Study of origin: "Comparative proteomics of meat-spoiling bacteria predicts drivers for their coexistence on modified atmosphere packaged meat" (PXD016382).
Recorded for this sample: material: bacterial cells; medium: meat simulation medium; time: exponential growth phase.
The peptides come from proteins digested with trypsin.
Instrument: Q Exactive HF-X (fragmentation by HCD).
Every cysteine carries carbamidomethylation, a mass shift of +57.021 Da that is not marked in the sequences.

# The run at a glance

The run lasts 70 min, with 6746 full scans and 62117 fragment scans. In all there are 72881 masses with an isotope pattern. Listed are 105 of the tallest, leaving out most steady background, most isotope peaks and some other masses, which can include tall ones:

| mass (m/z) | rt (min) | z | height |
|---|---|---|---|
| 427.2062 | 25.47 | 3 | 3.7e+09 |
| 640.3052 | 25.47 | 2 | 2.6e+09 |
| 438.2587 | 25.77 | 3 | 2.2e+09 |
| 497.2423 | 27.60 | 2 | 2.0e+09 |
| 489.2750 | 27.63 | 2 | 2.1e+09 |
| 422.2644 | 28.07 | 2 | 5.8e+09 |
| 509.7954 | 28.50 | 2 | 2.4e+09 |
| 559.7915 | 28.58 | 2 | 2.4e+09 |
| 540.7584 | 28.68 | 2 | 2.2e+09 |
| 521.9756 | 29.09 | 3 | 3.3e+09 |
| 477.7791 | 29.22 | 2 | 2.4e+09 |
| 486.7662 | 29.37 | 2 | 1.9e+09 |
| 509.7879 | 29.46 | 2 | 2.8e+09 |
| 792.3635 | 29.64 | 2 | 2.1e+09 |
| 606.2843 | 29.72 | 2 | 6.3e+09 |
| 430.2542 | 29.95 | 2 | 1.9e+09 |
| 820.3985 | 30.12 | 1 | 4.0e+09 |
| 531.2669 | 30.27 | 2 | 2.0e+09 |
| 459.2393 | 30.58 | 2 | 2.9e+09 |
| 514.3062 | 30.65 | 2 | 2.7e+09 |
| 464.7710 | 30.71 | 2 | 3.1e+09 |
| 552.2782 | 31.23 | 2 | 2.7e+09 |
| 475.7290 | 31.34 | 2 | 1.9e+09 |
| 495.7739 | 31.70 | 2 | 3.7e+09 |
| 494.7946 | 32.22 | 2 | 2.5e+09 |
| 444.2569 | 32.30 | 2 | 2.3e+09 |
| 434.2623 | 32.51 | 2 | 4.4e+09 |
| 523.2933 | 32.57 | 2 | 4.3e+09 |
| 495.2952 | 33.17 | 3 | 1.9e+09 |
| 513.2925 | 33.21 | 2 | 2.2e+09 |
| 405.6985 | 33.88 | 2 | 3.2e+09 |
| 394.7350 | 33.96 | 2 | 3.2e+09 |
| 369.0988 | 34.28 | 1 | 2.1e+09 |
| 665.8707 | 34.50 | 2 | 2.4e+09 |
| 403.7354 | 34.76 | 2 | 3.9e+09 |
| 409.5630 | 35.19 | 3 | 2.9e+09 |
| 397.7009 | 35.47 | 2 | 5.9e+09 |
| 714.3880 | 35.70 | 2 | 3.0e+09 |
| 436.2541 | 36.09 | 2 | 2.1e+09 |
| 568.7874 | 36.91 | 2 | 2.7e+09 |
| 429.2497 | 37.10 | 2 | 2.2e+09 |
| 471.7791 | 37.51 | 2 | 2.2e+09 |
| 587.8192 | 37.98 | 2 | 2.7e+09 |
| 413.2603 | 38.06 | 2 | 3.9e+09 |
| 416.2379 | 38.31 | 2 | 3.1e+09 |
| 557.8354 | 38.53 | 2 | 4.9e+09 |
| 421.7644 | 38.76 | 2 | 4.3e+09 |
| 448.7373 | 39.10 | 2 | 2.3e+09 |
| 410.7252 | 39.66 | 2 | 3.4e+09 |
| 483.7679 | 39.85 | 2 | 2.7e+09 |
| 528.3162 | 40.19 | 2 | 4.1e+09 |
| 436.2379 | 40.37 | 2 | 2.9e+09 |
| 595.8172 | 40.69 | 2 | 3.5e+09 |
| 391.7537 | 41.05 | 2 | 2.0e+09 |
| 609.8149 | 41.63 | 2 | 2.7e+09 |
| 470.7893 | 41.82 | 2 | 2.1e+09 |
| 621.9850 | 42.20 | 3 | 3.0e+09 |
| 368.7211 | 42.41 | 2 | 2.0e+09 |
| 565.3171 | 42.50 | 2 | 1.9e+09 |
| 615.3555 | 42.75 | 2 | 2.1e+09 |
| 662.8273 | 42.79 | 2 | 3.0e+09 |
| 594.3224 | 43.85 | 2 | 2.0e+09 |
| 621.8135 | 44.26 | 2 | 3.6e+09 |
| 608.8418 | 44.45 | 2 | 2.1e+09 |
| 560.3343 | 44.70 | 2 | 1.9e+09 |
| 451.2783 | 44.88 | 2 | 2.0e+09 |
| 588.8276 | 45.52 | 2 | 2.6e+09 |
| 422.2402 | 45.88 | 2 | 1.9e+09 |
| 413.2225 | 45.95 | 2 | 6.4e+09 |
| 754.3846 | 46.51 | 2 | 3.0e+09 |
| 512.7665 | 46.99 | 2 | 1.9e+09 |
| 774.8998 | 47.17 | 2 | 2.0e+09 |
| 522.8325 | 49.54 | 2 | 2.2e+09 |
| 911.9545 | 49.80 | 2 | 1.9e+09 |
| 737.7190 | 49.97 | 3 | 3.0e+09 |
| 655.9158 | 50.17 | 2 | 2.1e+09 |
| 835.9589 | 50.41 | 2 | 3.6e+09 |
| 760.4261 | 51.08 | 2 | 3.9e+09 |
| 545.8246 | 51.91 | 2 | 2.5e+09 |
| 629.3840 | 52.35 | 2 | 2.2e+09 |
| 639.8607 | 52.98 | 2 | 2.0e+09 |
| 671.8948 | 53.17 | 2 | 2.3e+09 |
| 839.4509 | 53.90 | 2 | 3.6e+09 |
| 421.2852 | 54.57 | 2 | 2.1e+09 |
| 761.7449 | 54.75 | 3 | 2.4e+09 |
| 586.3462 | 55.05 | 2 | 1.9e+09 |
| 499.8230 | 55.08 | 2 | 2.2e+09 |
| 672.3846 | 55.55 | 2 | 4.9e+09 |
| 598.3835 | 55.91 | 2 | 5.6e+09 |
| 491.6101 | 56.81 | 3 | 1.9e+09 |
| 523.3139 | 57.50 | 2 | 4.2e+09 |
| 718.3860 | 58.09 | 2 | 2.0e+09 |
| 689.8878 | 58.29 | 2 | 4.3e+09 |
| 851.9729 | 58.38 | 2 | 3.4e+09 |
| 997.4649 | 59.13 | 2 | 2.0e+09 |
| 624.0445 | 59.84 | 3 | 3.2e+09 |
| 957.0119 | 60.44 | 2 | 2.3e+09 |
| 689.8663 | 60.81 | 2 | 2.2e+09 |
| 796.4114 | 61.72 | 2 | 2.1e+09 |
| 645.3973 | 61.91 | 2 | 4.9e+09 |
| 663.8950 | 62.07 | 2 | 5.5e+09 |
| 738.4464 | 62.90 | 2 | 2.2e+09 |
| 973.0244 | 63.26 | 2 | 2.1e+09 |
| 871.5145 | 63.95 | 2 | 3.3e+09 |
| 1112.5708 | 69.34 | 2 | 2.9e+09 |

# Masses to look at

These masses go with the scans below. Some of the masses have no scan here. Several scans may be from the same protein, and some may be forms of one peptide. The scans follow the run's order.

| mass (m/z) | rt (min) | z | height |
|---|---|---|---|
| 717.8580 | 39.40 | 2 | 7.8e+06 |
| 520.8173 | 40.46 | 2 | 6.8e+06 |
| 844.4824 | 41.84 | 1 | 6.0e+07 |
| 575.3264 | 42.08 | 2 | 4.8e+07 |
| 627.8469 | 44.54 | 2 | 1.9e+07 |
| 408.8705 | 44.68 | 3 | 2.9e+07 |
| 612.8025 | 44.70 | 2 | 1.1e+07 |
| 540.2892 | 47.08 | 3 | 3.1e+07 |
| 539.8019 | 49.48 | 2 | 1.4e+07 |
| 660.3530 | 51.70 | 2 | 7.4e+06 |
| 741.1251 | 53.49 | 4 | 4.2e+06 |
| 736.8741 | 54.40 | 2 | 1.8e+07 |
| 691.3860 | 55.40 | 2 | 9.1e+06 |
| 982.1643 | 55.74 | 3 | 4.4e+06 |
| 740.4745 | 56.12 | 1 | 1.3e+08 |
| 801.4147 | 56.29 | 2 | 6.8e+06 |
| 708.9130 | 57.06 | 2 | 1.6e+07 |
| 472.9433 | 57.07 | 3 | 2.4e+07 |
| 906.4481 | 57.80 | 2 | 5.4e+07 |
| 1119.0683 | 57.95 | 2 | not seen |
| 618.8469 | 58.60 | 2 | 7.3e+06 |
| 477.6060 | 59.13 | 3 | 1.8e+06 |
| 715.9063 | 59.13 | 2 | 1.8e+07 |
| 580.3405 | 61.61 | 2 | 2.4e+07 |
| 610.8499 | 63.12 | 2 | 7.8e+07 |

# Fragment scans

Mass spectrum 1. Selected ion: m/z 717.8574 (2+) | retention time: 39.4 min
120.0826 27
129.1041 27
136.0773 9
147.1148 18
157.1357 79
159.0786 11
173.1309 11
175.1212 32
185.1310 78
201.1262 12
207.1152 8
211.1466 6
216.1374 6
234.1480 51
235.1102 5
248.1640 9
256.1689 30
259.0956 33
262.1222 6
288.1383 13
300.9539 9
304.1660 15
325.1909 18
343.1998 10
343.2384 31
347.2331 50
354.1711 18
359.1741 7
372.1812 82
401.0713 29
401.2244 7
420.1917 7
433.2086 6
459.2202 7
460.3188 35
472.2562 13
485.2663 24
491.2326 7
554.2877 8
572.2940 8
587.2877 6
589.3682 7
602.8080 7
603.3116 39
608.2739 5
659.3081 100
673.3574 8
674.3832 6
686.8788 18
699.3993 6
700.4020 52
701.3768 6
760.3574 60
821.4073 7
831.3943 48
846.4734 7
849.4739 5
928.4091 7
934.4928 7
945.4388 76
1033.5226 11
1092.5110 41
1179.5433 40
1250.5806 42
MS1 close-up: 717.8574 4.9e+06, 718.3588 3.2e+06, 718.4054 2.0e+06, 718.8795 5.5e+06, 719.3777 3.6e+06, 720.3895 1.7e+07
Fragment ions: 175.1212 [y1 +R], 304.1660 [y2 +E], 433.2086 [y3 +E], 659.3081 [y5 +PE], 760.3574 [y6 +T], 831.3943 [y7 +A], 945.4388 [y8 +N], 1092.5110 [y9 +F], 1179.5433 [y10 +S], 1250.5806 [y11 +A], 185.1310 [b2 +AI], 256.1689 [b3 +A], 343.1998 [b4 +S], 928.4091 [y8-NH3], 325.1909 [b4-H2O], 587.2877 [b6-NH3], 157.1357 [a2], 159.0786 [int(AS)], 207.1152 [int(SF-CO)], 235.1102 [int(SF)], 259.0956 [int(EE)], 262.1222 [int(FN)], 420.1917 [int(ASFN)], 120.0826 [Imm-F]
Sequence: AIASFNATPEEER
Est. probability: 0.99
Could also be: none found
Protein: Transporter (CKN69_12595, A0A7Z8CWN0)

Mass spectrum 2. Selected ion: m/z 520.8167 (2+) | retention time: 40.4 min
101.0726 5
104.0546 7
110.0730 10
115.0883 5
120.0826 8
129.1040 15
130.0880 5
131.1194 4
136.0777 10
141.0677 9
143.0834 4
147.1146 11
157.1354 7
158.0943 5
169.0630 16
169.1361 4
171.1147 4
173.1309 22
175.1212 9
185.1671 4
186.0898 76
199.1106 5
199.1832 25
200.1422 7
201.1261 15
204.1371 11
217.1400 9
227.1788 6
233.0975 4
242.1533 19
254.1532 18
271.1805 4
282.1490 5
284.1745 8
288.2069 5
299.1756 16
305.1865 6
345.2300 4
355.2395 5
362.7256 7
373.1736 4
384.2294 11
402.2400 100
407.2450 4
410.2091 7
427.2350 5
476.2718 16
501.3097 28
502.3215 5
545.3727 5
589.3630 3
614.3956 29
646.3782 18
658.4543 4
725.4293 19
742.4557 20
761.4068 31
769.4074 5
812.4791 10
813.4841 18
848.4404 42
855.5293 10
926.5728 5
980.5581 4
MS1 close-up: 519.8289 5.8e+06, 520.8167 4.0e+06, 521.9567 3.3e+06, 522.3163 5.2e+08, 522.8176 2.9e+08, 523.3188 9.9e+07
Fragment ions: 147.1146 [y1 +K], 204.1371 [y2 +G], 305.1865 [y3 +T], 402.2400 [y4 +P], 501.3097 [y5 +V], 614.3956 [y6 +I], 742.4557 [y7 +Q], 186.0898 [b2 +AN], 299.1756 [b3 +I], 427.2350 [b4 +Q], 129.1040 [y1-H2O], 130.0880 [y1-NH3], 384.2294 [y4-H2O], 242.1533 [y5-H2O++], 725.4293 [y7-NH3], 362.7256 [y7-H2O++], 169.0630 [b2-NH3], 282.1490 [b3-NH3], 410.2091 [b4-NH3], 158.0943 [a2], 271.1805 [a3], 171.1147 [int(PT-CO)], 199.1106 [int(PT)], 355.2395 [int(IQI)], 101.0726 [Imm-Q]
Sequence: ANIQIVPTGK
Est. probability: 0.99
Could also be: none found
Protein: Transporter (CKN69_12595, A0A7Z8CWN0)

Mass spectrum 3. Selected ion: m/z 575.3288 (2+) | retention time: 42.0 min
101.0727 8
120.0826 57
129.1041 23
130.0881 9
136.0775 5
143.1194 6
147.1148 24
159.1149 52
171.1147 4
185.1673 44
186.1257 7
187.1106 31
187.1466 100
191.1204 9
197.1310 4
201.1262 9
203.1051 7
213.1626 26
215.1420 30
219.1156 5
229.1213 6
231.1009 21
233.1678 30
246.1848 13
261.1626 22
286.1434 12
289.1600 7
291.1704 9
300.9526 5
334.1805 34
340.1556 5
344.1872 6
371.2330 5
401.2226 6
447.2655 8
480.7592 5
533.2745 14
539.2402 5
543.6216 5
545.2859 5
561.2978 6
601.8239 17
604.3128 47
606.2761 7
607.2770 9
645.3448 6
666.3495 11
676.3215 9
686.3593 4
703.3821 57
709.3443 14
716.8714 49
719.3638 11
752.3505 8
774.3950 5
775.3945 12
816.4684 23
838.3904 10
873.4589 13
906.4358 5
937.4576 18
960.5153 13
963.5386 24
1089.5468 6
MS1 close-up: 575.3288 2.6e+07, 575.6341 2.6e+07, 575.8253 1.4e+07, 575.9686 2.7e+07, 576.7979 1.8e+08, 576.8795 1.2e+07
Fragment ions: 147.1148 [y1 +K], 291.1704 [y3 +SG], 533.2745 [y5 +NQ], 604.3128 [y6 +A], 703.3821 [y7 +V], 816.4684 [y8 +L], 963.5386 [y9 +F], 187.1106 [b2 +SV], 334.1805 [b3 +F], 447.2655 [b4 +L], 129.1041 [y1-H2O], 130.0881 [y1-NH3], 186.1257 [y2-H2O], 401.2226 [y4-H2O], 686.3593 [y7-NH3], 159.1149 [a2], 101.0727 [Imm-Q], 120.0826 [Imm-F]
Sequence: SVFLVANQSGK
Est. probability: 0.90
Could also be: none found
Protein: Nudix hydrolase domain-containing protein (CKN69_05270, A0A4R9CIV7)
Likely also present: VIVEGINM[Oxidation]MK, charge 2, m/z 575.31; its peaks: 213.1626 [b2], 539.2402 [y4], 709.3443 [y6], 838.3904 [y7], 937.4576 [y8]

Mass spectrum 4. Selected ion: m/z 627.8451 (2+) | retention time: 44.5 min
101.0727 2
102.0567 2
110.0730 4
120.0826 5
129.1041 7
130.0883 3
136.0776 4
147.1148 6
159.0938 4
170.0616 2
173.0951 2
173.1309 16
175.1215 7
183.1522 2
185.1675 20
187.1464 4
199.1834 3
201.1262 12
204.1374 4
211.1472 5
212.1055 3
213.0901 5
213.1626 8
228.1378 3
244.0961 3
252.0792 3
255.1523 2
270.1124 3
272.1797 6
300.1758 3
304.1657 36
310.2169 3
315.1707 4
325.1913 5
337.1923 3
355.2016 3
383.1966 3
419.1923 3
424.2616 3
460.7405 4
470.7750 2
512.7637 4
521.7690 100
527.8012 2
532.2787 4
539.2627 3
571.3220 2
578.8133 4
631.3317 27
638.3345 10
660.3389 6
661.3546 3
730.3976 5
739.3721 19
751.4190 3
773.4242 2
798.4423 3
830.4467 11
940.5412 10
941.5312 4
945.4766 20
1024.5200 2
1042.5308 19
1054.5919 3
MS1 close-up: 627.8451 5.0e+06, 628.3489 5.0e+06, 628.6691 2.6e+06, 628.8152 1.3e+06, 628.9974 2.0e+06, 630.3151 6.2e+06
Fragment ions: 175.1215 [y1 +R], 304.1657 [y2 +E], 419.1923 [y3 +D], 532.2787 [y4 +I], 660.3389 [y5 +Q], 773.4242 [y6 +L], 830.4467 [y7 +G], 945.4766 [y8 +N[Deamidated]], 1042.5308 [y9 +P], 521.7690 [y9++], 213.1626 [b2 +VL], 310.2169 [b3 +P], 1024.5200 [y9-H2O], 512.7637 [y9-H2O++], 185.1675 [a2], 183.1522 [int(LP-CO)], 211.1472 [int(LP)], 213.0901 [int(PN[Deamidated])], 270.1124 [int(PN[Deamidated]G)], 383.1966 [int(LPN[Deamidated]G)], 101.0727 [Imm-Q], 102.0567 [Imm-E]
Sequence: VLPN[Deamidated]GLQIDER
Est. probability: 0.99
Could also be: none found
Protein: D-alanyl-D-alanine carboxypeptidase (CKN69_01565, A0A7Z8D0B9)

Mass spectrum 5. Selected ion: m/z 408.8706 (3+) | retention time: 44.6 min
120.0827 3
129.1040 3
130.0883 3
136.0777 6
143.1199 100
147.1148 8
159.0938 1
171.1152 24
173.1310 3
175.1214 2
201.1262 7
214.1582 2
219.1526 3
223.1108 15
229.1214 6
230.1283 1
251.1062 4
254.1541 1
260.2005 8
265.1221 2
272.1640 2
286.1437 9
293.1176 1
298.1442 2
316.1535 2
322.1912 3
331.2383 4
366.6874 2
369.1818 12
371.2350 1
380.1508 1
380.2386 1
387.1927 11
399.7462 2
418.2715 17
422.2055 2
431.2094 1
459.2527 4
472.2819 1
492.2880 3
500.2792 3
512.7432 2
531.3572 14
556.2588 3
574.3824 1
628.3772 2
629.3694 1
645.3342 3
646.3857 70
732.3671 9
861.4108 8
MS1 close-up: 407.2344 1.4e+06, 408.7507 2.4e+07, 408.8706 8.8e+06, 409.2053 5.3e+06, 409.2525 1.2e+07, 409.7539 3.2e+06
Fragment ions: 175.1214 [y1 +R], 322.1912 [y2 +F], 459.2527 [y3 +H], 230.1283 [y3++], 645.3342 [y4 +W], 732.3671 [y5 +S], 366.6874 [y5++], 861.4108 [y6 +E], 431.2094 [y6++], 512.7432 [y7++ +Y], 556.2588 [y8++ +S], 201.1262 [b2 +IS], 422.2055 [y6-H2O++], 173.1310 [a2], 120.0827 [Imm-F], 136.0777 [Imm-Y], 159.0938 [Imm-W]
Sequence: ISYESWHFR
Est. probability: 0.90
Could also be: none found
Protein: D-alanyl-D-alanine carboxypeptidase (CKN69_01565, A0A7Z8D0B9)

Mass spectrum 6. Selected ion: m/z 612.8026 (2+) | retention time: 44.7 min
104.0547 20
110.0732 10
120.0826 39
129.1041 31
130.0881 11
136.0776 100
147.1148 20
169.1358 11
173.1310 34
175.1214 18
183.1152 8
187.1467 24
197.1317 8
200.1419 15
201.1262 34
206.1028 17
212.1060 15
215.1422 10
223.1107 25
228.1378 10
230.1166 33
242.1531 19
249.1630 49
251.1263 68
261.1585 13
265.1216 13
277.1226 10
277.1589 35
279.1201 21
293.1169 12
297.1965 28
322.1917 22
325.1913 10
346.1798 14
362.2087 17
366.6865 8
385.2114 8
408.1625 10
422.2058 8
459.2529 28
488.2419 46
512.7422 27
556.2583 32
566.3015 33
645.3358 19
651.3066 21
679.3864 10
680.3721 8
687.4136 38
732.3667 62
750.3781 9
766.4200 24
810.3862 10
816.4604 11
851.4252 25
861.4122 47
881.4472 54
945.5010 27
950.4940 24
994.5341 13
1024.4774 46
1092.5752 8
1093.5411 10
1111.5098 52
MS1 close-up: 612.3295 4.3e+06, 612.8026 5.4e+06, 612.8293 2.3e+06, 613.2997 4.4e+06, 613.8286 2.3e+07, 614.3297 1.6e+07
Same neutral mass as scan 5, at another charge and at about the same time. Recurring here: that scan's y2, y3, y4, y5, y5++, y6, y7++ and y8++.
Fragment ions: 175.1214 [y1 +R], 322.1917 [y2 +F], 459.2529 [y3 +H], 645.3358 [y4 +W], 732.3667 [y5 +S], 366.6865 [y5++], 861.4122 [y6 +E], 1024.4774 [y7 +Y], 512.7422 [y7++], 1111.5098 [y8 +S], 556.2583 [y8++], 201.1262 [b2 +IS], 422.2058 [y6-H2O++], 183.1152 [b2-H2O], 346.1798 [b3-H2O], 173.1310 [a2], 110.0732 [Imm-H], 120.0826 [Imm-F], 136.0776 [Imm-Y]
Sequence: ISYESWHFR
Est. probability: 0.99
Could also be: none found
Protein: D-alanyl-D-alanine carboxypeptidase (CKN69_01565, A0A7Z8D0B9)
Likely also present: AGTIDSLGFTNK, charge 2, m/z 612.33; its peaks: 147.1148 [y1], 230.1166 [b3], 261.1585 [y2], 362.2087 [y3], 566.3015 [y5], 679.3864 [y6], 766.4200 [y7], 881.4472 [y8], 994.5341 [y9]

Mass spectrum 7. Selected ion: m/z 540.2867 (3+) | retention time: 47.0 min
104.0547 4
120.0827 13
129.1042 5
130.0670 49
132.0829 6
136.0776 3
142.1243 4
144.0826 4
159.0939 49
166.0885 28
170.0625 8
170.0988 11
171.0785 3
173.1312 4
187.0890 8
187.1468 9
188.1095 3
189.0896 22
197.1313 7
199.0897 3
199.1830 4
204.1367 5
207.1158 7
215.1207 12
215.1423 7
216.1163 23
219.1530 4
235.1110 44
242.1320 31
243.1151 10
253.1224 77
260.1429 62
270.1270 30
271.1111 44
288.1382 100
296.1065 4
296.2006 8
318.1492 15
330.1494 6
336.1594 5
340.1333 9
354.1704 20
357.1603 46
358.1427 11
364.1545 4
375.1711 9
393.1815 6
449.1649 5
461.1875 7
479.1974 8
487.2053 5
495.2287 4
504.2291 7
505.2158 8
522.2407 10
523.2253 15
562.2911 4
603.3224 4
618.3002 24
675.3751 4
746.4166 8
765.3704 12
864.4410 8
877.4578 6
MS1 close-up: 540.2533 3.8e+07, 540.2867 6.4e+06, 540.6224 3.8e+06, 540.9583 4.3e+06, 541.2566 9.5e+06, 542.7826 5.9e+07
Fragment ions: 204.1367 [y2 +GK], 562.2911 [y5 +DKD], 675.3751 [y6 +L], 746.4166 [y7 +A], 877.4578 [y8 +M], 603.3224 [y12++], 129.1042 [y1-H2O], 104.0547 [Imm-M], 159.0939 [Imm-W]
Sequence: QWVAGTVMALDKDGK
Est. probability: 0.90
Could also be: none found
Protein: Nudix hydrolase domain-containing protein (CKN69_05270, A0A4R9CIV7)

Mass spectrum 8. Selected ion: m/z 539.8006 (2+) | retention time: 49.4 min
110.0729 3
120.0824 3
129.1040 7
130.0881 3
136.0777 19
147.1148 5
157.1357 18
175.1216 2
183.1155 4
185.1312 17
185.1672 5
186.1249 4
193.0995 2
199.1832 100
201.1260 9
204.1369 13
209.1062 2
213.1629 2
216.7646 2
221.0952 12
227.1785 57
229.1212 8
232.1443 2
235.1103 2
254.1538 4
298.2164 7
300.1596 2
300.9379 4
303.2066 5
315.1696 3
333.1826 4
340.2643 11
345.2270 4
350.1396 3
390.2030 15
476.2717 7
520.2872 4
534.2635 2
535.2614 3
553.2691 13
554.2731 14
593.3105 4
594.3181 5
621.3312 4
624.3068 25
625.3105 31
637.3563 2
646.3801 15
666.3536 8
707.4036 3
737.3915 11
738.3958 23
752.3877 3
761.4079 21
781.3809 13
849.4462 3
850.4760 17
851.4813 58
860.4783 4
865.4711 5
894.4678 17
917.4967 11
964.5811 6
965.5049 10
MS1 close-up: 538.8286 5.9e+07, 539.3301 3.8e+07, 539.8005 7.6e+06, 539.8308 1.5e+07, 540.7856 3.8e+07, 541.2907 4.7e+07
Fragment ions: 147.1148 [y1 +K], 303.2066 [y3 +GV], 666.3536 [y6 +SFE], 781.3809 [y7 +D], 894.4678 [y8 +L], 965.5049 [y9 +A], 185.1312 [b2 +LA], 298.2164 [b3 +L], 129.1040 [y1-H2O], 130.0881 [y1-NH3], 157.1357 [a2], 120.0824 [Imm-F]
Sequence: LALDSFEGVK
Est. probability: 0.85
Could also be: anything else [0.15]
Protein: Transporter (CKN69_12595, A0A7Z8CWN0)
Likely also present: IILIAYGEGK, charge 2, m/z 538.83; its peaks: 204.1369 [y2], 227.1785 [b2], 333.1826 [y3], 340.2643 [b3], 390.2030 [y4], 553.2691 [y5], 624.3068 [y6], 737.3915 [y7], 850.4760 [y8]

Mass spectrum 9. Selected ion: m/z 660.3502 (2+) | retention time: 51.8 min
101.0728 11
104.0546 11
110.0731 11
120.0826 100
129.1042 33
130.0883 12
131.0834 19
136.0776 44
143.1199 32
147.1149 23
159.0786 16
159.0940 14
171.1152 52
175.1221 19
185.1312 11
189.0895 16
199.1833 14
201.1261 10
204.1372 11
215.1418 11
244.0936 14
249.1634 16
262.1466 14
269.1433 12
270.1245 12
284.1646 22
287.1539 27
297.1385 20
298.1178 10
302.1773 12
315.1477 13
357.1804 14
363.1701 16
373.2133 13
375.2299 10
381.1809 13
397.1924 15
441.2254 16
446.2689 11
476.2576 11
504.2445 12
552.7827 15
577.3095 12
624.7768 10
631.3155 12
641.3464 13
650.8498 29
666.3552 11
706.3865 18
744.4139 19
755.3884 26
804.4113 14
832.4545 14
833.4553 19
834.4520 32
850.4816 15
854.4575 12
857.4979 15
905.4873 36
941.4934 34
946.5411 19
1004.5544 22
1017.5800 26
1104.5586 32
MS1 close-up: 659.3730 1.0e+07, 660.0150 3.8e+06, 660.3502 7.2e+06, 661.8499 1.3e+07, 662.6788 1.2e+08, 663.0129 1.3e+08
Fragment ions: 147.1149 [y1 +K], 262.1466 [y2 +D], 375.2299 [y3 +L], 446.2689 [y4 +A], 577.3095 [y5 +M], 834.4520 [y8 +GTV], 905.4873 [y9 +A], 1004.5544 [y10 +V], 315.1477 [b2 +QW], 129.1042 [y1-H2O], 130.0883 [y1-NH3], 297.1385 [b2-H2O], 298.1178 [b2-NH3], 397.1924 [b3-NH3], 101.0728 [a1], 287.1539 [a2], 650.8498 [p-H2O++], 104.0546 [Imm-M], 159.0940 [Imm-W]
Sequence: QWVAGTVMALDK isolated at M+1
Est. probability: 0.90
Could also be: none found
Protein: Nudix hydrolase domain-containing protein (CKN69_05270, A0A4R9CIV7)

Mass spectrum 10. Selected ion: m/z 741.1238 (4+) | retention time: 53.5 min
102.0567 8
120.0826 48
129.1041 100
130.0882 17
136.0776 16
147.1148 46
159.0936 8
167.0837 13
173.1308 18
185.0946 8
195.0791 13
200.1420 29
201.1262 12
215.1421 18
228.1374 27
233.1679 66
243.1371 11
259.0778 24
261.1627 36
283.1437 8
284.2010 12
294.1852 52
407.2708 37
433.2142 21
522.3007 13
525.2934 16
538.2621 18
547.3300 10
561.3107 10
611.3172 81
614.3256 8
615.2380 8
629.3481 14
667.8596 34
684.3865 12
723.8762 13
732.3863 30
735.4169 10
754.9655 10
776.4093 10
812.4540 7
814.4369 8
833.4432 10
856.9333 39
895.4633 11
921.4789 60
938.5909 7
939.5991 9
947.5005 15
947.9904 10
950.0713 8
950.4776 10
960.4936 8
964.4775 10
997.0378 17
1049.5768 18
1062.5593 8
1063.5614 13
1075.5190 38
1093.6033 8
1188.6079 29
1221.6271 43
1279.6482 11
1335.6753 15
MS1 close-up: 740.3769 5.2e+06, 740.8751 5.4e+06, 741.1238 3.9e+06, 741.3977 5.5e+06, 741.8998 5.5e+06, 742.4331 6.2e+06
Fragment ions: 547.3300 [y5], 684.3865 [y6 +H], 812.4540 [y7 +Q], 856.9333 [y15++], 614.3256 [y16+++ +K], 776.4093 [y20+++], 259.0778 [b2-H2O], 102.0567 [a1], 159.0936 [Imm-W]
Sequence: EM[Oxidation]ENLEMLLKPSESNLSWQHTSALR isolated at M+2
Est. probability: 0.50
Could also be: anything else [0.50]
Protein: Nudix hydrolase domain-containing protein (CKN69_05270, A0A4R9CIV7), if the peptide is right

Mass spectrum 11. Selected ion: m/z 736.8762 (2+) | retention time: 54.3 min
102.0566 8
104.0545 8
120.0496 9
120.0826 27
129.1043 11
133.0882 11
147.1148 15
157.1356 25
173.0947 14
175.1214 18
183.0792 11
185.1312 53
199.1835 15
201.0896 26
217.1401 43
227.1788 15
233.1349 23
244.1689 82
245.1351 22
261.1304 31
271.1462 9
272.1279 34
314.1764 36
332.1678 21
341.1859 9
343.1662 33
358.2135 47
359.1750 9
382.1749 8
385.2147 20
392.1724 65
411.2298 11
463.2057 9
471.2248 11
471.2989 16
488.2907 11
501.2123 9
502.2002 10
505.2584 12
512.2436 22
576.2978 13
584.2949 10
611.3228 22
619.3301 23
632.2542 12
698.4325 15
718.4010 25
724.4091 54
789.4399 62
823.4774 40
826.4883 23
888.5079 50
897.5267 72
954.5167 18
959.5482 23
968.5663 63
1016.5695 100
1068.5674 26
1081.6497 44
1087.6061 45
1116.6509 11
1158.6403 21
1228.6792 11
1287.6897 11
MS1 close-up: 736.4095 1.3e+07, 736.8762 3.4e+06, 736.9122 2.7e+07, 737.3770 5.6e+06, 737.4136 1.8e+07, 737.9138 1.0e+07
Fragment ions: 175.1214 [y1 +R], 611.3228 [y5], 724.4091 [y6 +L], 823.4774 [y7 +V], 954.5167 [y8 +M], 1068.5674 [y9 +N], 201.0896 [b2 +EA], 183.0792 [b2-H2O], 501.2123 [b5-H2O], 502.2002 [b5-NH3], 632.2542 [b6-H2O], 102.0566 [a1], 173.0947 [a2], 104.0545 [Imm-M], 120.0826 [Imm-F]
Sequence: EAGFNMVLVSSYR
Est. probability: 0.99
Could also be: none found
Protein: D-alanyl-D-alanine carboxypeptidase (CKN69_01565, A0A7Z8D0B9)
Likely also present: IAEAAGAVAVMALER, charge 2, m/z 736.41; its peaks: 185.1312 [b2], 314.1764 [b3], 385.2147 [b4], 488.2907 [y4], 619.3301 [y5], 718.4010 [y6], 789.4399 [y7], 888.5079 [y8], 959.5482 [y9], 1016.5695 [y10], 1087.6061 [y11], 1158.6403 [y12], 1287.6897 [y13]

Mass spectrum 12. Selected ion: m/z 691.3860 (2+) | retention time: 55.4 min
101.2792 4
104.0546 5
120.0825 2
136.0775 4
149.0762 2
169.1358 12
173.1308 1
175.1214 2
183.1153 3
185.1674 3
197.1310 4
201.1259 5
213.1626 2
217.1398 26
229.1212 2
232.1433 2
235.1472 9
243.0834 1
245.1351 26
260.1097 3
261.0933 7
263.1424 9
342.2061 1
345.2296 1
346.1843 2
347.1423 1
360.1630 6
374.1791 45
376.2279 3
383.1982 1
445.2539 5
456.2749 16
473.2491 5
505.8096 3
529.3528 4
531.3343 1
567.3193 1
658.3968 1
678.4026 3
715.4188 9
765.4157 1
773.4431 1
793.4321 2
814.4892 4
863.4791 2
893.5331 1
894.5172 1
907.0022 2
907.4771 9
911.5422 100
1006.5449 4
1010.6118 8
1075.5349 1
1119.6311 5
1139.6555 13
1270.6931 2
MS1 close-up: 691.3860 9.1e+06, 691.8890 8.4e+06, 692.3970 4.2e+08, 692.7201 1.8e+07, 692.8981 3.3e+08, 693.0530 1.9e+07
Fragment ions: 175.1214 [y1 +R], 531.3343 [y5], 678.4026 [y6 +F], 793.4321 [y7 +D], 907.4771 [y8 +N], 1006.5449 [y9 +V], 1119.6311 [y10 +L], 263.1424 [b2 +YV], 376.2279 [b3 +L], 245.1351 [b2-H2O], 235.1472 [a2], 120.0825 [Imm-F], 136.0775 [Imm-Y]
Sequence: YVLVNDFGSVIR
Est. probability: 0.90
Could also be: none found
Protein: Transporter (CKN69_12595, A0A7Z8CWN0)

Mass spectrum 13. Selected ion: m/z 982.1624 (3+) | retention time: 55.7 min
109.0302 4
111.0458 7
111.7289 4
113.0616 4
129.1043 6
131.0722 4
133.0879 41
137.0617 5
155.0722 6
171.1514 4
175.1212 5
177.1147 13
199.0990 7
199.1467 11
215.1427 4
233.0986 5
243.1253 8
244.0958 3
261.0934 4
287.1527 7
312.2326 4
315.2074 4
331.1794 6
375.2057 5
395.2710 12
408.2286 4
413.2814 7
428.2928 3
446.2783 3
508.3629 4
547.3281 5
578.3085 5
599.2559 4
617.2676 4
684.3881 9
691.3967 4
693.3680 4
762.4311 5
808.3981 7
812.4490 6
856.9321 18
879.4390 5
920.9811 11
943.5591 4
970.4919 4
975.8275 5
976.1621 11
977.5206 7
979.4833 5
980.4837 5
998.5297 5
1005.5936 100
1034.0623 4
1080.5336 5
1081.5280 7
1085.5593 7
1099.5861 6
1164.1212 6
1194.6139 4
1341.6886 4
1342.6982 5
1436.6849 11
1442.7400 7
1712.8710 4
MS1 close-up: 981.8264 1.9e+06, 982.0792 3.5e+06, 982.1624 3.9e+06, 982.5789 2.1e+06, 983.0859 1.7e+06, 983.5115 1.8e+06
Fragment ions: 175.1212 [y1 +R], 446.2783 [y4 +SAL], 547.3281 [y5 +T], 684.3881 [y6 +H], 812.4490 [y7 +Q], 998.5297 [y8 +W], 1085.5593 [y9 +S], 808.3981 [y14++], 1712.8710 [y15 +P], 856.9321 [y15++], 920.9811 [y16++ +K], 977.5206 [y17++ +L], 1034.0623 [y18++ +L], 1099.5861 [y19++ +M], 261.0934 [b2 +EM], 617.2676 [b5 +ENL], 599.2559 [b5-H2O], 233.0986 [a2], 975.8275 [p-H2O+++], 976.1621 [p-NH3+++]
Sequence: EMENLEMLLKPSESNLSWQHTSALR isolated at M+1
Est. probability: 0.99
Could also be: none found
Protein: Nudix hydrolase domain-containing protein (CKN69_05270, A0A4R9CIV7)

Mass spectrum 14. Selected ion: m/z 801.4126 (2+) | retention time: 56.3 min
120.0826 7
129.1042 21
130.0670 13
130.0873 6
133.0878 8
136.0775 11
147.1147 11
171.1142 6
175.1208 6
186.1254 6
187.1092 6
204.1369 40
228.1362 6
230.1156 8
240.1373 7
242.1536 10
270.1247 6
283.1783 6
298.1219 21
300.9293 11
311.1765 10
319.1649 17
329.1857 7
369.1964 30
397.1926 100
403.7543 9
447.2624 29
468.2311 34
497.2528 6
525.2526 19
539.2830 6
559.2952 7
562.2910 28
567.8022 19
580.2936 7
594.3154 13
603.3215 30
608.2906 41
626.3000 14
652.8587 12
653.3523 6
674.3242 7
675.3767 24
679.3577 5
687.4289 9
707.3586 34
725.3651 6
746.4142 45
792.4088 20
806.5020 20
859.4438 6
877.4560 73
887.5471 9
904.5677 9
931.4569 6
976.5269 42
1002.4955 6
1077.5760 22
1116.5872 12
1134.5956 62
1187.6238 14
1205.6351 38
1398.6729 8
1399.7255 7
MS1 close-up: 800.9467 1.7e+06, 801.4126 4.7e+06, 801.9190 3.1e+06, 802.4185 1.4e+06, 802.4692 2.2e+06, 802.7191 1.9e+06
Relative to scan 7, the neutral mass is about 17.03 Da lighter. The peaks in common include that scan's y2, y5, y6, y7, y8 and y12++.
Fragment ions: 147.1147 [y1 +K], 204.1369 [y2 +G], 319.1649 [y3 +D], 447.2624 [y4 +K], 562.2910 [y5 +D], 675.3767 [y6 +L], 746.4142 [y7 +A], 877.4560 [y8 +M], 976.5269 [y9 +V], 1077.5760 [y10 +T], 1134.5956 [y11 +G], 567.8022 [y11++], 1205.6351 [y12 +A], 603.3215 [y12++], 652.8587 [y13++ +V], 298.1219 [b2 +[Gln->pyro-Glu]-QW], 397.1926 [b3 +V], 468.2311 [b4 +A], 525.2526 [b5 +G], 626.3000 [b6 +T], 725.3651 [b7 +V], 129.1042 [y1-H2O], 130.0873 [y1-NH3], 186.1254 [y2-H2O], 187.1092 [y2-NH3], 859.4438 [y8-H2O], 1116.5872 [y11-H2O], 1187.6238 [y12-H2O], 594.3154 [y12-H2O++], 608.2906 [b6-H2O], 707.3586 [b7-H2O], 270.1247 [a2], 369.1964 [a3], 792.4088 [p-H2O++], 171.1142 [int(VA)], 228.1362 [int(VAG)], 230.1156 [int(AGT)], 329.1857 [int(VAGT)]
Sequence: [Gln->pyro-Glu]-QWVAGTVMALDKDGK
Est. probability: 0.99
Could also be: none found
Protein: Nudix hydrolase domain-containing protein (CKN69_05270, A0A4R9CIV7)

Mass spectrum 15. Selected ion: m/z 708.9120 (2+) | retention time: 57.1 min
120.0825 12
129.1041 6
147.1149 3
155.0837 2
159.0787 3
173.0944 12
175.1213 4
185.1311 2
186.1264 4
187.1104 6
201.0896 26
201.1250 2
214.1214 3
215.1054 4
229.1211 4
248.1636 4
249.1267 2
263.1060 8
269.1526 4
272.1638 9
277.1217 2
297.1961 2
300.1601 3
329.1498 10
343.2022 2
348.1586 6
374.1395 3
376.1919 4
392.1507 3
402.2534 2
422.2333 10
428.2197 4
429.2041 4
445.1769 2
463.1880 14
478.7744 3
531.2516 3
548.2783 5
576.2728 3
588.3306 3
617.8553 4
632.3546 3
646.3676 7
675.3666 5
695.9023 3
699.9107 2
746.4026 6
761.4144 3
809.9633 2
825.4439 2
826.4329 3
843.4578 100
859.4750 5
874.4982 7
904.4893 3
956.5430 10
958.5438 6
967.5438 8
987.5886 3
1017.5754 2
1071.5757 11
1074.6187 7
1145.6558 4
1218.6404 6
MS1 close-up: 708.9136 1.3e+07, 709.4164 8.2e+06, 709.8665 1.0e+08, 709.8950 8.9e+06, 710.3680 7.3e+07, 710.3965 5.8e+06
Fragment ions: 147.1149 [y1 +K], 761.4144 [y6], 874.4982 [y7 +L], 987.5886 [y8 +I], 1074.6187 [y9 +S], 1145.6558 [y10 +A], 159.0787 [b2 +TG], 272.1638 [b3 +L], 343.2022 [b4 +A], 129.1041 [y1-H2O], 699.9107 [p-H2O++]
Sequence: TGLASILEDLKEK
Est. probability: 0.90
Could also be: none found
Protein: Nudix hydrolase domain-containing protein (CKN69_05270, A0A4R9CIV7)
Likely also present: AEFDLPASWNLR, charge 2, m/z 709.87; its peaks: 175.1213 [y1], 201.0896 [b2], 348.1586 [b3], 402.2534 [y3], 463.1880 [b4], 576.2728 [b5], 588.3306 [y4], 675.3666 [y5], 746.4026 [y6], 843.4578 [y7], 956.5430 [y8], 1071.5757 [y9], 1218.6404 [y10]

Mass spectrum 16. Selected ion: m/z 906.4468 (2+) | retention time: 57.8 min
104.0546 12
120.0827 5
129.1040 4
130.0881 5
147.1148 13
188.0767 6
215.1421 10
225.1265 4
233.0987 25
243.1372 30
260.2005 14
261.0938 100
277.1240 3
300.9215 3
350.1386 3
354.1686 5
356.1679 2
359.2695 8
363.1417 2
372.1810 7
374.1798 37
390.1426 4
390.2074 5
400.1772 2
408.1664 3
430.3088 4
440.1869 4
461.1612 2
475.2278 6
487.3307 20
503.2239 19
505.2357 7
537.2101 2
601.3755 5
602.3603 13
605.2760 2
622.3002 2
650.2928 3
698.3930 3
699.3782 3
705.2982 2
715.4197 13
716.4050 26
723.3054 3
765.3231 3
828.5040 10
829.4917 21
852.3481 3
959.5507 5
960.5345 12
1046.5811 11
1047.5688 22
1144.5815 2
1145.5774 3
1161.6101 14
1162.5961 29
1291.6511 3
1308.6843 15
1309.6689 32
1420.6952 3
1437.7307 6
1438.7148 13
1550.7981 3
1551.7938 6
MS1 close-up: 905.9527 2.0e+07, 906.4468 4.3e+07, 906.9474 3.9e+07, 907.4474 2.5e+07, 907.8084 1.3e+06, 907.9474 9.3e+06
Fragment ions: no assignments
Sequence: no confident match

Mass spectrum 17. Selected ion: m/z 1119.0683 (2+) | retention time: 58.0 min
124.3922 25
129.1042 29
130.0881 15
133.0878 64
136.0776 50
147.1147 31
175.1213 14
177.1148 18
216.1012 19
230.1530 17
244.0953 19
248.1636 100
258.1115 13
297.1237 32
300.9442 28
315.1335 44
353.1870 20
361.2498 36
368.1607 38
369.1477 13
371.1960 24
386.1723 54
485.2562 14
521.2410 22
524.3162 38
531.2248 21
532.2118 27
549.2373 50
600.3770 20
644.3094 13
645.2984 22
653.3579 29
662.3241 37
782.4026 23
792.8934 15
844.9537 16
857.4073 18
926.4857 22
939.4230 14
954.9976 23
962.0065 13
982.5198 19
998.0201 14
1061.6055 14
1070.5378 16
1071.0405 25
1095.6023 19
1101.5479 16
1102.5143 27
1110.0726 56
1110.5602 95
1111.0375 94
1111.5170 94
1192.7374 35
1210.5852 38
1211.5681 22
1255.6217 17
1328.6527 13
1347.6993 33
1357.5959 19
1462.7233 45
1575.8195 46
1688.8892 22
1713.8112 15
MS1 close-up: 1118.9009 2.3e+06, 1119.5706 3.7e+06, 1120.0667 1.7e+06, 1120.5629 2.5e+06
Fragment ions: 147.1147 [y1 +K], 248.1636 [y2 +T], 361.2498 [y3 +I], 524.3162 [y4 +Y], 653.3579 [y5 +E], 782.4026 [y6 +E], 982.5198 [y8 +SL], 1095.6023 [y9 +L], 1347.6993 [y11 +HD], 1462.7233 [y12 +D], 1575.8195 [y13 +I], 1688.8892 [y14 +I], 844.9537 [y14++], 926.4857 [y15++ +Y], 962.0065 [y16++ +A], 244.0953 [b2 +EN], 315.1335 [b3 +A], 386.1723 [b4 +A], 549.2373 [b5 +Y], 662.3241 [b6 +I], 1255.6217 [b11], 792.8934 [b14++ +SLE], 1713.8112 [b15 +E], 857.4073 [b15++], 129.1042 [y1-H2O], 130.0881 [y1-NH3], 230.1530 [y2-H2O], 297.1237 [b3-H2O], 368.1607 [b4-H2O], 369.1477 [b4-NH3], 531.2248 [b5-H2O], 532.2118 [b5-NH3], 644.3094 [b6-H2O], 645.2984 [b6-NH3], 216.1012 [a2], 521.2410 [a5], 1110.0726 [p-H2O++], 1110.5602 [p-NH3++], 136.0776 [Imm-Y]
Sequence: ENAAYIIDHDLSLEEYITK
Est. probability: 0.99
Could also be: none found
Protein: D-alanyl-D-alanine carboxypeptidase (CKN69_01565, A0A7Z8D0B9)

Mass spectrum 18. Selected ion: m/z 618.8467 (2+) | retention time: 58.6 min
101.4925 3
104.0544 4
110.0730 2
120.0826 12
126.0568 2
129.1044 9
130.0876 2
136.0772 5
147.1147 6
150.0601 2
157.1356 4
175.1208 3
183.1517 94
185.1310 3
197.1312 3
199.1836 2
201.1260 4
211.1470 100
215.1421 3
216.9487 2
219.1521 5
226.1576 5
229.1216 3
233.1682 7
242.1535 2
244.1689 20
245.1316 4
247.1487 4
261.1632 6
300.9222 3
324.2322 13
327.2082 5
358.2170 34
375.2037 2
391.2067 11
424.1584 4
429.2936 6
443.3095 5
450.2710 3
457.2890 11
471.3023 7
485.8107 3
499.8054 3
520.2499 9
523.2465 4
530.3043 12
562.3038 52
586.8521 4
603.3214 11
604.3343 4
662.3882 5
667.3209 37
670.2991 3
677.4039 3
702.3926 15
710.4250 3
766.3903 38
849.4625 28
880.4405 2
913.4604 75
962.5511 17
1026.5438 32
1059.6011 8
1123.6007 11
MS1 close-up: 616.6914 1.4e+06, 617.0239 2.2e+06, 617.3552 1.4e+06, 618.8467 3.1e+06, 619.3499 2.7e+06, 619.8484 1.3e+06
Fragment ions: 147.1147 [y1 +K], 244.1689 [y2 +P], 391.2067 [y3 +M[Oxidation]], 520.2499 [y4 +E], 667.3209 [y5 +F], 766.3903 [y6 +V], 913.4604 [y7 +F], 1026.5438 [y8 +L], 1123.6007 [y9 +P], 562.3038 [y9++], 211.1470 [b2 +IP], 324.2322 [b3 +L], 471.3023 [b4 +F], 129.1044 [y1-H2O], 130.0876 [y1-NH3], 226.1576 [y2-H2O], 327.2082 [y3-CH4SO], 603.3214 [y5-CH4SO], 702.3926 [y6-CH4SO], 849.4625 [y7-CH4SO], 962.5511 [y8-CH4SO], 1059.6011 [y9-CH4SO], 530.3043 [y9-CH4SO++], 183.1517 [a2], 443.3095 [a4], 219.1521 [int(FV-CO)], 233.1682 [int(LF-CO)], 247.1487 [int(FV)], 261.1632 [int(LF)], 358.2170 [int(PLF)], 424.1584 [int(FEM[Oxidation])], 457.2890 [int(PLFV)], 104.0544 [Imm-M], 120.0826 [Imm-F]
Sequence: IPLFVFEM[Oxidation]PK
Est. probability: 0.99
Could also be: none found
Protein: Nudix hydrolase domain-containing protein (CKN69_05270, A0A4R9CIV7)

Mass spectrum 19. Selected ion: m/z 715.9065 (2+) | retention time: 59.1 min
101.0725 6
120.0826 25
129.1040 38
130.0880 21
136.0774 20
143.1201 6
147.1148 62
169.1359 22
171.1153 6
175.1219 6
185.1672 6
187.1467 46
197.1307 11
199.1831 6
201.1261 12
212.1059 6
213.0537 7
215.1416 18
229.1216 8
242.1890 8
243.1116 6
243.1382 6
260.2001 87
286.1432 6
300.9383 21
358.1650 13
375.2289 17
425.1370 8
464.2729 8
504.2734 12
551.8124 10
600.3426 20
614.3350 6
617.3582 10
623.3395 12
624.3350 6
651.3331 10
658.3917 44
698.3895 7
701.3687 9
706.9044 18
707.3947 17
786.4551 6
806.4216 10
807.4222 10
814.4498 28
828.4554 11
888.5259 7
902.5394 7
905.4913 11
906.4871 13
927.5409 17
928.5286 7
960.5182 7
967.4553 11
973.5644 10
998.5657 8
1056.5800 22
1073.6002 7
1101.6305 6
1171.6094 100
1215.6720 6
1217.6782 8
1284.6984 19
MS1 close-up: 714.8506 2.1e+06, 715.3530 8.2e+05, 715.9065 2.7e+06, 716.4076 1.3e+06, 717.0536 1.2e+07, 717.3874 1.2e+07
Fragment ions: 147.1148 [y1 +K], 260.2001 [y2 +L], 375.2289 [y3 +D], 504.2734 [y4 +E], 617.3582 [y5 +L], 658.3917 [y12++], 614.3350 [b6], 701.3687 [b7 +S], 814.4498 [b8 +I], 927.5409 [b9 +L], 464.2729 [b9++], 1056.5800 [b10 +E], 1171.6094 [b11 +D], 1284.6984 [b12 +L], 129.1040 [y1-H2O], 130.0880 [y1-NH3], 242.1890 [y2-H2O], 786.4551 [a8], 706.9044 [p-H2O++], 707.3947 [p-NH3++], 143.1201 [int(GL-CO)], 171.1153 [int(GL)], 201.1261 [int(SI)], 215.1416 [int(LE-CO)], 229.1216 [int(DL)], 243.1382 [int(LE)], 358.1650 [int(LED)]
Sequence: DRTGLASILEDLK
Est. probability: 0.99
Could also be: none found
Protein: Nudix hydrolase domain-containing protein (CKN69_05270, A0A4R9CIV7)

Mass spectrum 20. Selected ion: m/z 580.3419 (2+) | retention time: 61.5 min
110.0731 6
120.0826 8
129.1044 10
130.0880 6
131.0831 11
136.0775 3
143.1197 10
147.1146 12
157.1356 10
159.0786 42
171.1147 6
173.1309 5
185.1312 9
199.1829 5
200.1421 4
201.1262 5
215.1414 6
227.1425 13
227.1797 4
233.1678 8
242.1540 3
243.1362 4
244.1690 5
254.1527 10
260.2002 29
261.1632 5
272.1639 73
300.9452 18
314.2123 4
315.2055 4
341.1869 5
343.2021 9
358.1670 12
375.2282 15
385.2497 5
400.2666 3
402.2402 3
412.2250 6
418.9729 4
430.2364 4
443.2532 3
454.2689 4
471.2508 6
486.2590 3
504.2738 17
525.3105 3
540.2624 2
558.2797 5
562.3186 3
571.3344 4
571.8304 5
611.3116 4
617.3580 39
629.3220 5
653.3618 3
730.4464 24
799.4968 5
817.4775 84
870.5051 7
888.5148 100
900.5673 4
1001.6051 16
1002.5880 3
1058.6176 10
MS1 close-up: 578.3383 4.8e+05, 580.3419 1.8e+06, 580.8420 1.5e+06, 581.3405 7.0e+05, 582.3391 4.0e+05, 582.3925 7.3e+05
Against scan 15, the neutral mass is about 257.14 Da lighter. Shared peaks include scan 15's b2, b3, b4 and y1. Moved by the same mass: that scan's y6 to 504.2738 (y4 here), y7 to 617.3580 (y5 here), y8 to 730.4464 (y6 here), y9 to 817.4775 (y7 here), y10 to 888.5148 (y8 here).
Fragment ions: 147.1146 [y1 +K], 260.2002 [y2 +L], 375.2282 [y3 +D], 504.2738 [y4 +E], 617.3580 [y5 +L], 730.4464 [y6 +I], 817.4775 [y7 +S], 888.5148 [y8 +A], 1001.6051 [y9 +L], 1058.6176 [y10 +G], 159.0786 [b2 +TG], 272.1639 [b3 +L], 343.2021 [b4 +A], 430.2364 [b5 +S], 129.1044 [y1-H2O], 130.0880 [y1-NH3], 486.2590 [y4-H2O], 870.5051 [y8-H2O], 254.1527 [b3-H2O], 412.2250 [b5-H2O], 525.3105 [b6-H2O], 131.0831 [a2], 244.1690 [a3], 315.2055 [a4], 402.2402 [a5], 571.3344 [p-H2O++], 571.8304 [p-NH3++], 143.1197 [int(GL-CO)], 157.1356 [int(LA-CO)], 171.1147 [int(GL)], 173.1309 [int(SI-CO)], 185.1312 [int(LA)], 199.1829 [int(IL-CO)], 201.1262 [int(SI)], 215.1414 [int(LE-CO)], 227.1797 [int(IL)], 242.1540 [int(GLA)], 243.1362 [int(LE)], 314.2123 [int(SIL)], 358.1670 [int(LED)], 385.2497 [int(LASI)], 443.2532 [int(SILE)], 471.2508 [int(ILED)]
Sequence: TGLASILEDLK
Est. probability: 0.99
Could also be: none found
Protein: Nudix hydrolase domain-containing protein (CKN69_05270, A0A4R9CIV7)

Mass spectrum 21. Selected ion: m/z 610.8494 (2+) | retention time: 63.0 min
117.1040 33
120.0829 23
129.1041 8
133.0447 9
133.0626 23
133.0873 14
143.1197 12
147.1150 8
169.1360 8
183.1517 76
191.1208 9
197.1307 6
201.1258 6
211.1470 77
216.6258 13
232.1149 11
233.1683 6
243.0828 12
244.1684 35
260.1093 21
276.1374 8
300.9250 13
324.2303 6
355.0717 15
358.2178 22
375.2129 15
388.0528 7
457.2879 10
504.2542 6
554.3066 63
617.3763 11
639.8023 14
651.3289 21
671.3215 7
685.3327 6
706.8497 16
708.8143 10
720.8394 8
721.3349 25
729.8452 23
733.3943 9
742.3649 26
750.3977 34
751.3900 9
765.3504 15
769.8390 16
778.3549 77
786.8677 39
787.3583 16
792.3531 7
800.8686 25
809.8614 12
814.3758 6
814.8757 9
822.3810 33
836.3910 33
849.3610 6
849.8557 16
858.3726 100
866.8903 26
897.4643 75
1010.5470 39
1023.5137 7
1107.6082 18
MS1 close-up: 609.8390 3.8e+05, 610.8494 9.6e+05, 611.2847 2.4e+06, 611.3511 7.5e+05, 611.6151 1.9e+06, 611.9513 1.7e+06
Relative to scan 18, this peptide measures about 15.99 Da lighter. The peaks in common include that scan's b2, b3, y1 and y2. Moved by the same mass: that scan's y3 to 375.2129, y4 to 504.2542, y5 to 651.3289, y6 to 750.3977, y7 to 897.4643.
Fragment ions: 147.1150 [y1 +K], 244.1684 [y2 +P], 375.2129 [y3 +M], 504.2542 [y4 +E], 651.3289 [y5 +F], 750.3977 [y6 +V], 897.4643 [y7 +F], 1010.5470 [y8 +L], 1107.6082 [y9 +P], 554.3066 [y9++], 211.1470 [b2 +IP], 324.2303 [b3 +L], 129.1041 [y1-H2O], 183.1517 [a2], 358.2178 [int(PLF)], 457.2879 [int(PLFV)], 120.0829 [Imm-F]
Sequence: IPLFVFEMPK
Est. probability: 0.99
Could also be: none found
Protein: Nudix hydrolase domain-containing protein (CKN69_05270, A0A4R9CIV7)

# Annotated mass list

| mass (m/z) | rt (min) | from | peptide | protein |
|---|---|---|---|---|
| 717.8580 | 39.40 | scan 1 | AIASFNATPEEER | Transporter (A0A7Z8CWN0) |
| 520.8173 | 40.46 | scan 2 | ANIQIVPTGK | Transporter (A0A7Z8CWN0) |
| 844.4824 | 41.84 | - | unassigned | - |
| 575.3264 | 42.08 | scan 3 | SVFLVANQSGK | Nudix hydrolase domain-containing protein (A0A4R9CIV7) |
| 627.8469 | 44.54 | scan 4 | VLPN[Deamidated]GLQIDER | D-alanyl-D-alanine carboxypeptidase (A0A7Z8D0B9) |
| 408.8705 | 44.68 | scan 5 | ISYESWHFR | D-alanyl-D-alanine carboxypeptidase (A0A7Z8D0B9) |
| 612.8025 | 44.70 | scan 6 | ISYESWHFR | D-alanyl-D-alanine carboxypeptidase (A0A7Z8D0B9) |
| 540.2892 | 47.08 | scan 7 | QWVAGTVMALDKDGK | Nudix hydrolase domain-containing protein (A0A4R9CIV7) |
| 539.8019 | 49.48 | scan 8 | LALDSFEGVK | Transporter (A0A7Z8CWN0) |
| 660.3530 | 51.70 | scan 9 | QWVAGTVMALDK isolated at M+1 | Nudix hydrolase domain-containing protein (A0A4R9CIV7) |
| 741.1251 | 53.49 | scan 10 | EM[Oxidation]ENLEMLLKPSESNLSWQHTSALR isolated at M+2 (uncertain) | Nudix hydrolase domain-containing protein (A0A4R9CIV7), if the peptide is right |
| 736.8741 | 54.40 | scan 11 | EAGFNMVLVSSYR | D-alanyl-D-alanine carboxypeptidase (A0A7Z8D0B9) |
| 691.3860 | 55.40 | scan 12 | YVLVNDFGSVIR | Transporter (A0A7Z8CWN0) |
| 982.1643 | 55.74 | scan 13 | EMENLEMLLKPSESNLSWQHTSALR isolated at M+1 | Nudix hydrolase domain-containing protein (A0A4R9CIV7) |
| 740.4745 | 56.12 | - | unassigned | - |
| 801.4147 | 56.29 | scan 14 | [Gln->pyro-Glu]-QWVAGTVMALDKDGK | Nudix hydrolase domain-containing protein (A0A4R9CIV7) |
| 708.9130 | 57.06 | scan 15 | TGLASILEDLKEK | Nudix hydrolase domain-containing protein (A0A4R9CIV7) |
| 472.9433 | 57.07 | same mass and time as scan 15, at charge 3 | TGLASILEDLKEK | Nudix hydrolase domain-containing protein (A0A4R9CIV7) |
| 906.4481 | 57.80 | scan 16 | unassigned | - |
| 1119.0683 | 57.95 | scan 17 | ENAAYIIDHDLSLEEYITK | D-alanyl-D-alanine carboxypeptidase (A0A7Z8D0B9) |
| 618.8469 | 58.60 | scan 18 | IPLFVFEM[Oxidation]PK | Nudix hydrolase domain-containing protein (A0A4R9CIV7) |
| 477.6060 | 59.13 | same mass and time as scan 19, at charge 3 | DRTGLASILEDLK | Nudix hydrolase domain-containing protein (A0A4R9CIV7) |
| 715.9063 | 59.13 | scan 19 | DRTGLASILEDLK | Nudix hydrolase domain-containing protein (A0A4R9CIV7) |
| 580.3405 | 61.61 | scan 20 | TGLASILEDLK | Nudix hydrolase domain-containing protein (A0A4R9CIV7) |
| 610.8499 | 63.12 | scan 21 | IPLFVFEMPK | Nudix hydrolase domain-containing protein (A0A4R9CIV7) |

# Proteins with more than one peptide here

- Scans 1, 2, 8 and 12: 4 peptides of Transporter (CKN69_12595, A0A7Z8CWN0). These scans cover residues 131-143, 231-240, 280-289 and 320-331 of its 389 residues.
- Scans 3, 7, 9, 13, 14, 15, 18, 19, 20 and 21: 8 peptides of Nudix hydrolase domain-containing protein (CKN69_05270, A0A4R9CIV7). These scans cover residues 5-30, 44-58 and 81-115 of its 129 residues. Scan 10 may belong here too.
- Scans 4, 5, 6, 11 and 17: 4 peptides of D-alanyl-D-alanine carboxypeptidase (CKN69_01565, A0A7Z8D0B9). These scans cover residues 80-90, 104-116, 214-222 and 227-245 of its 251 residues.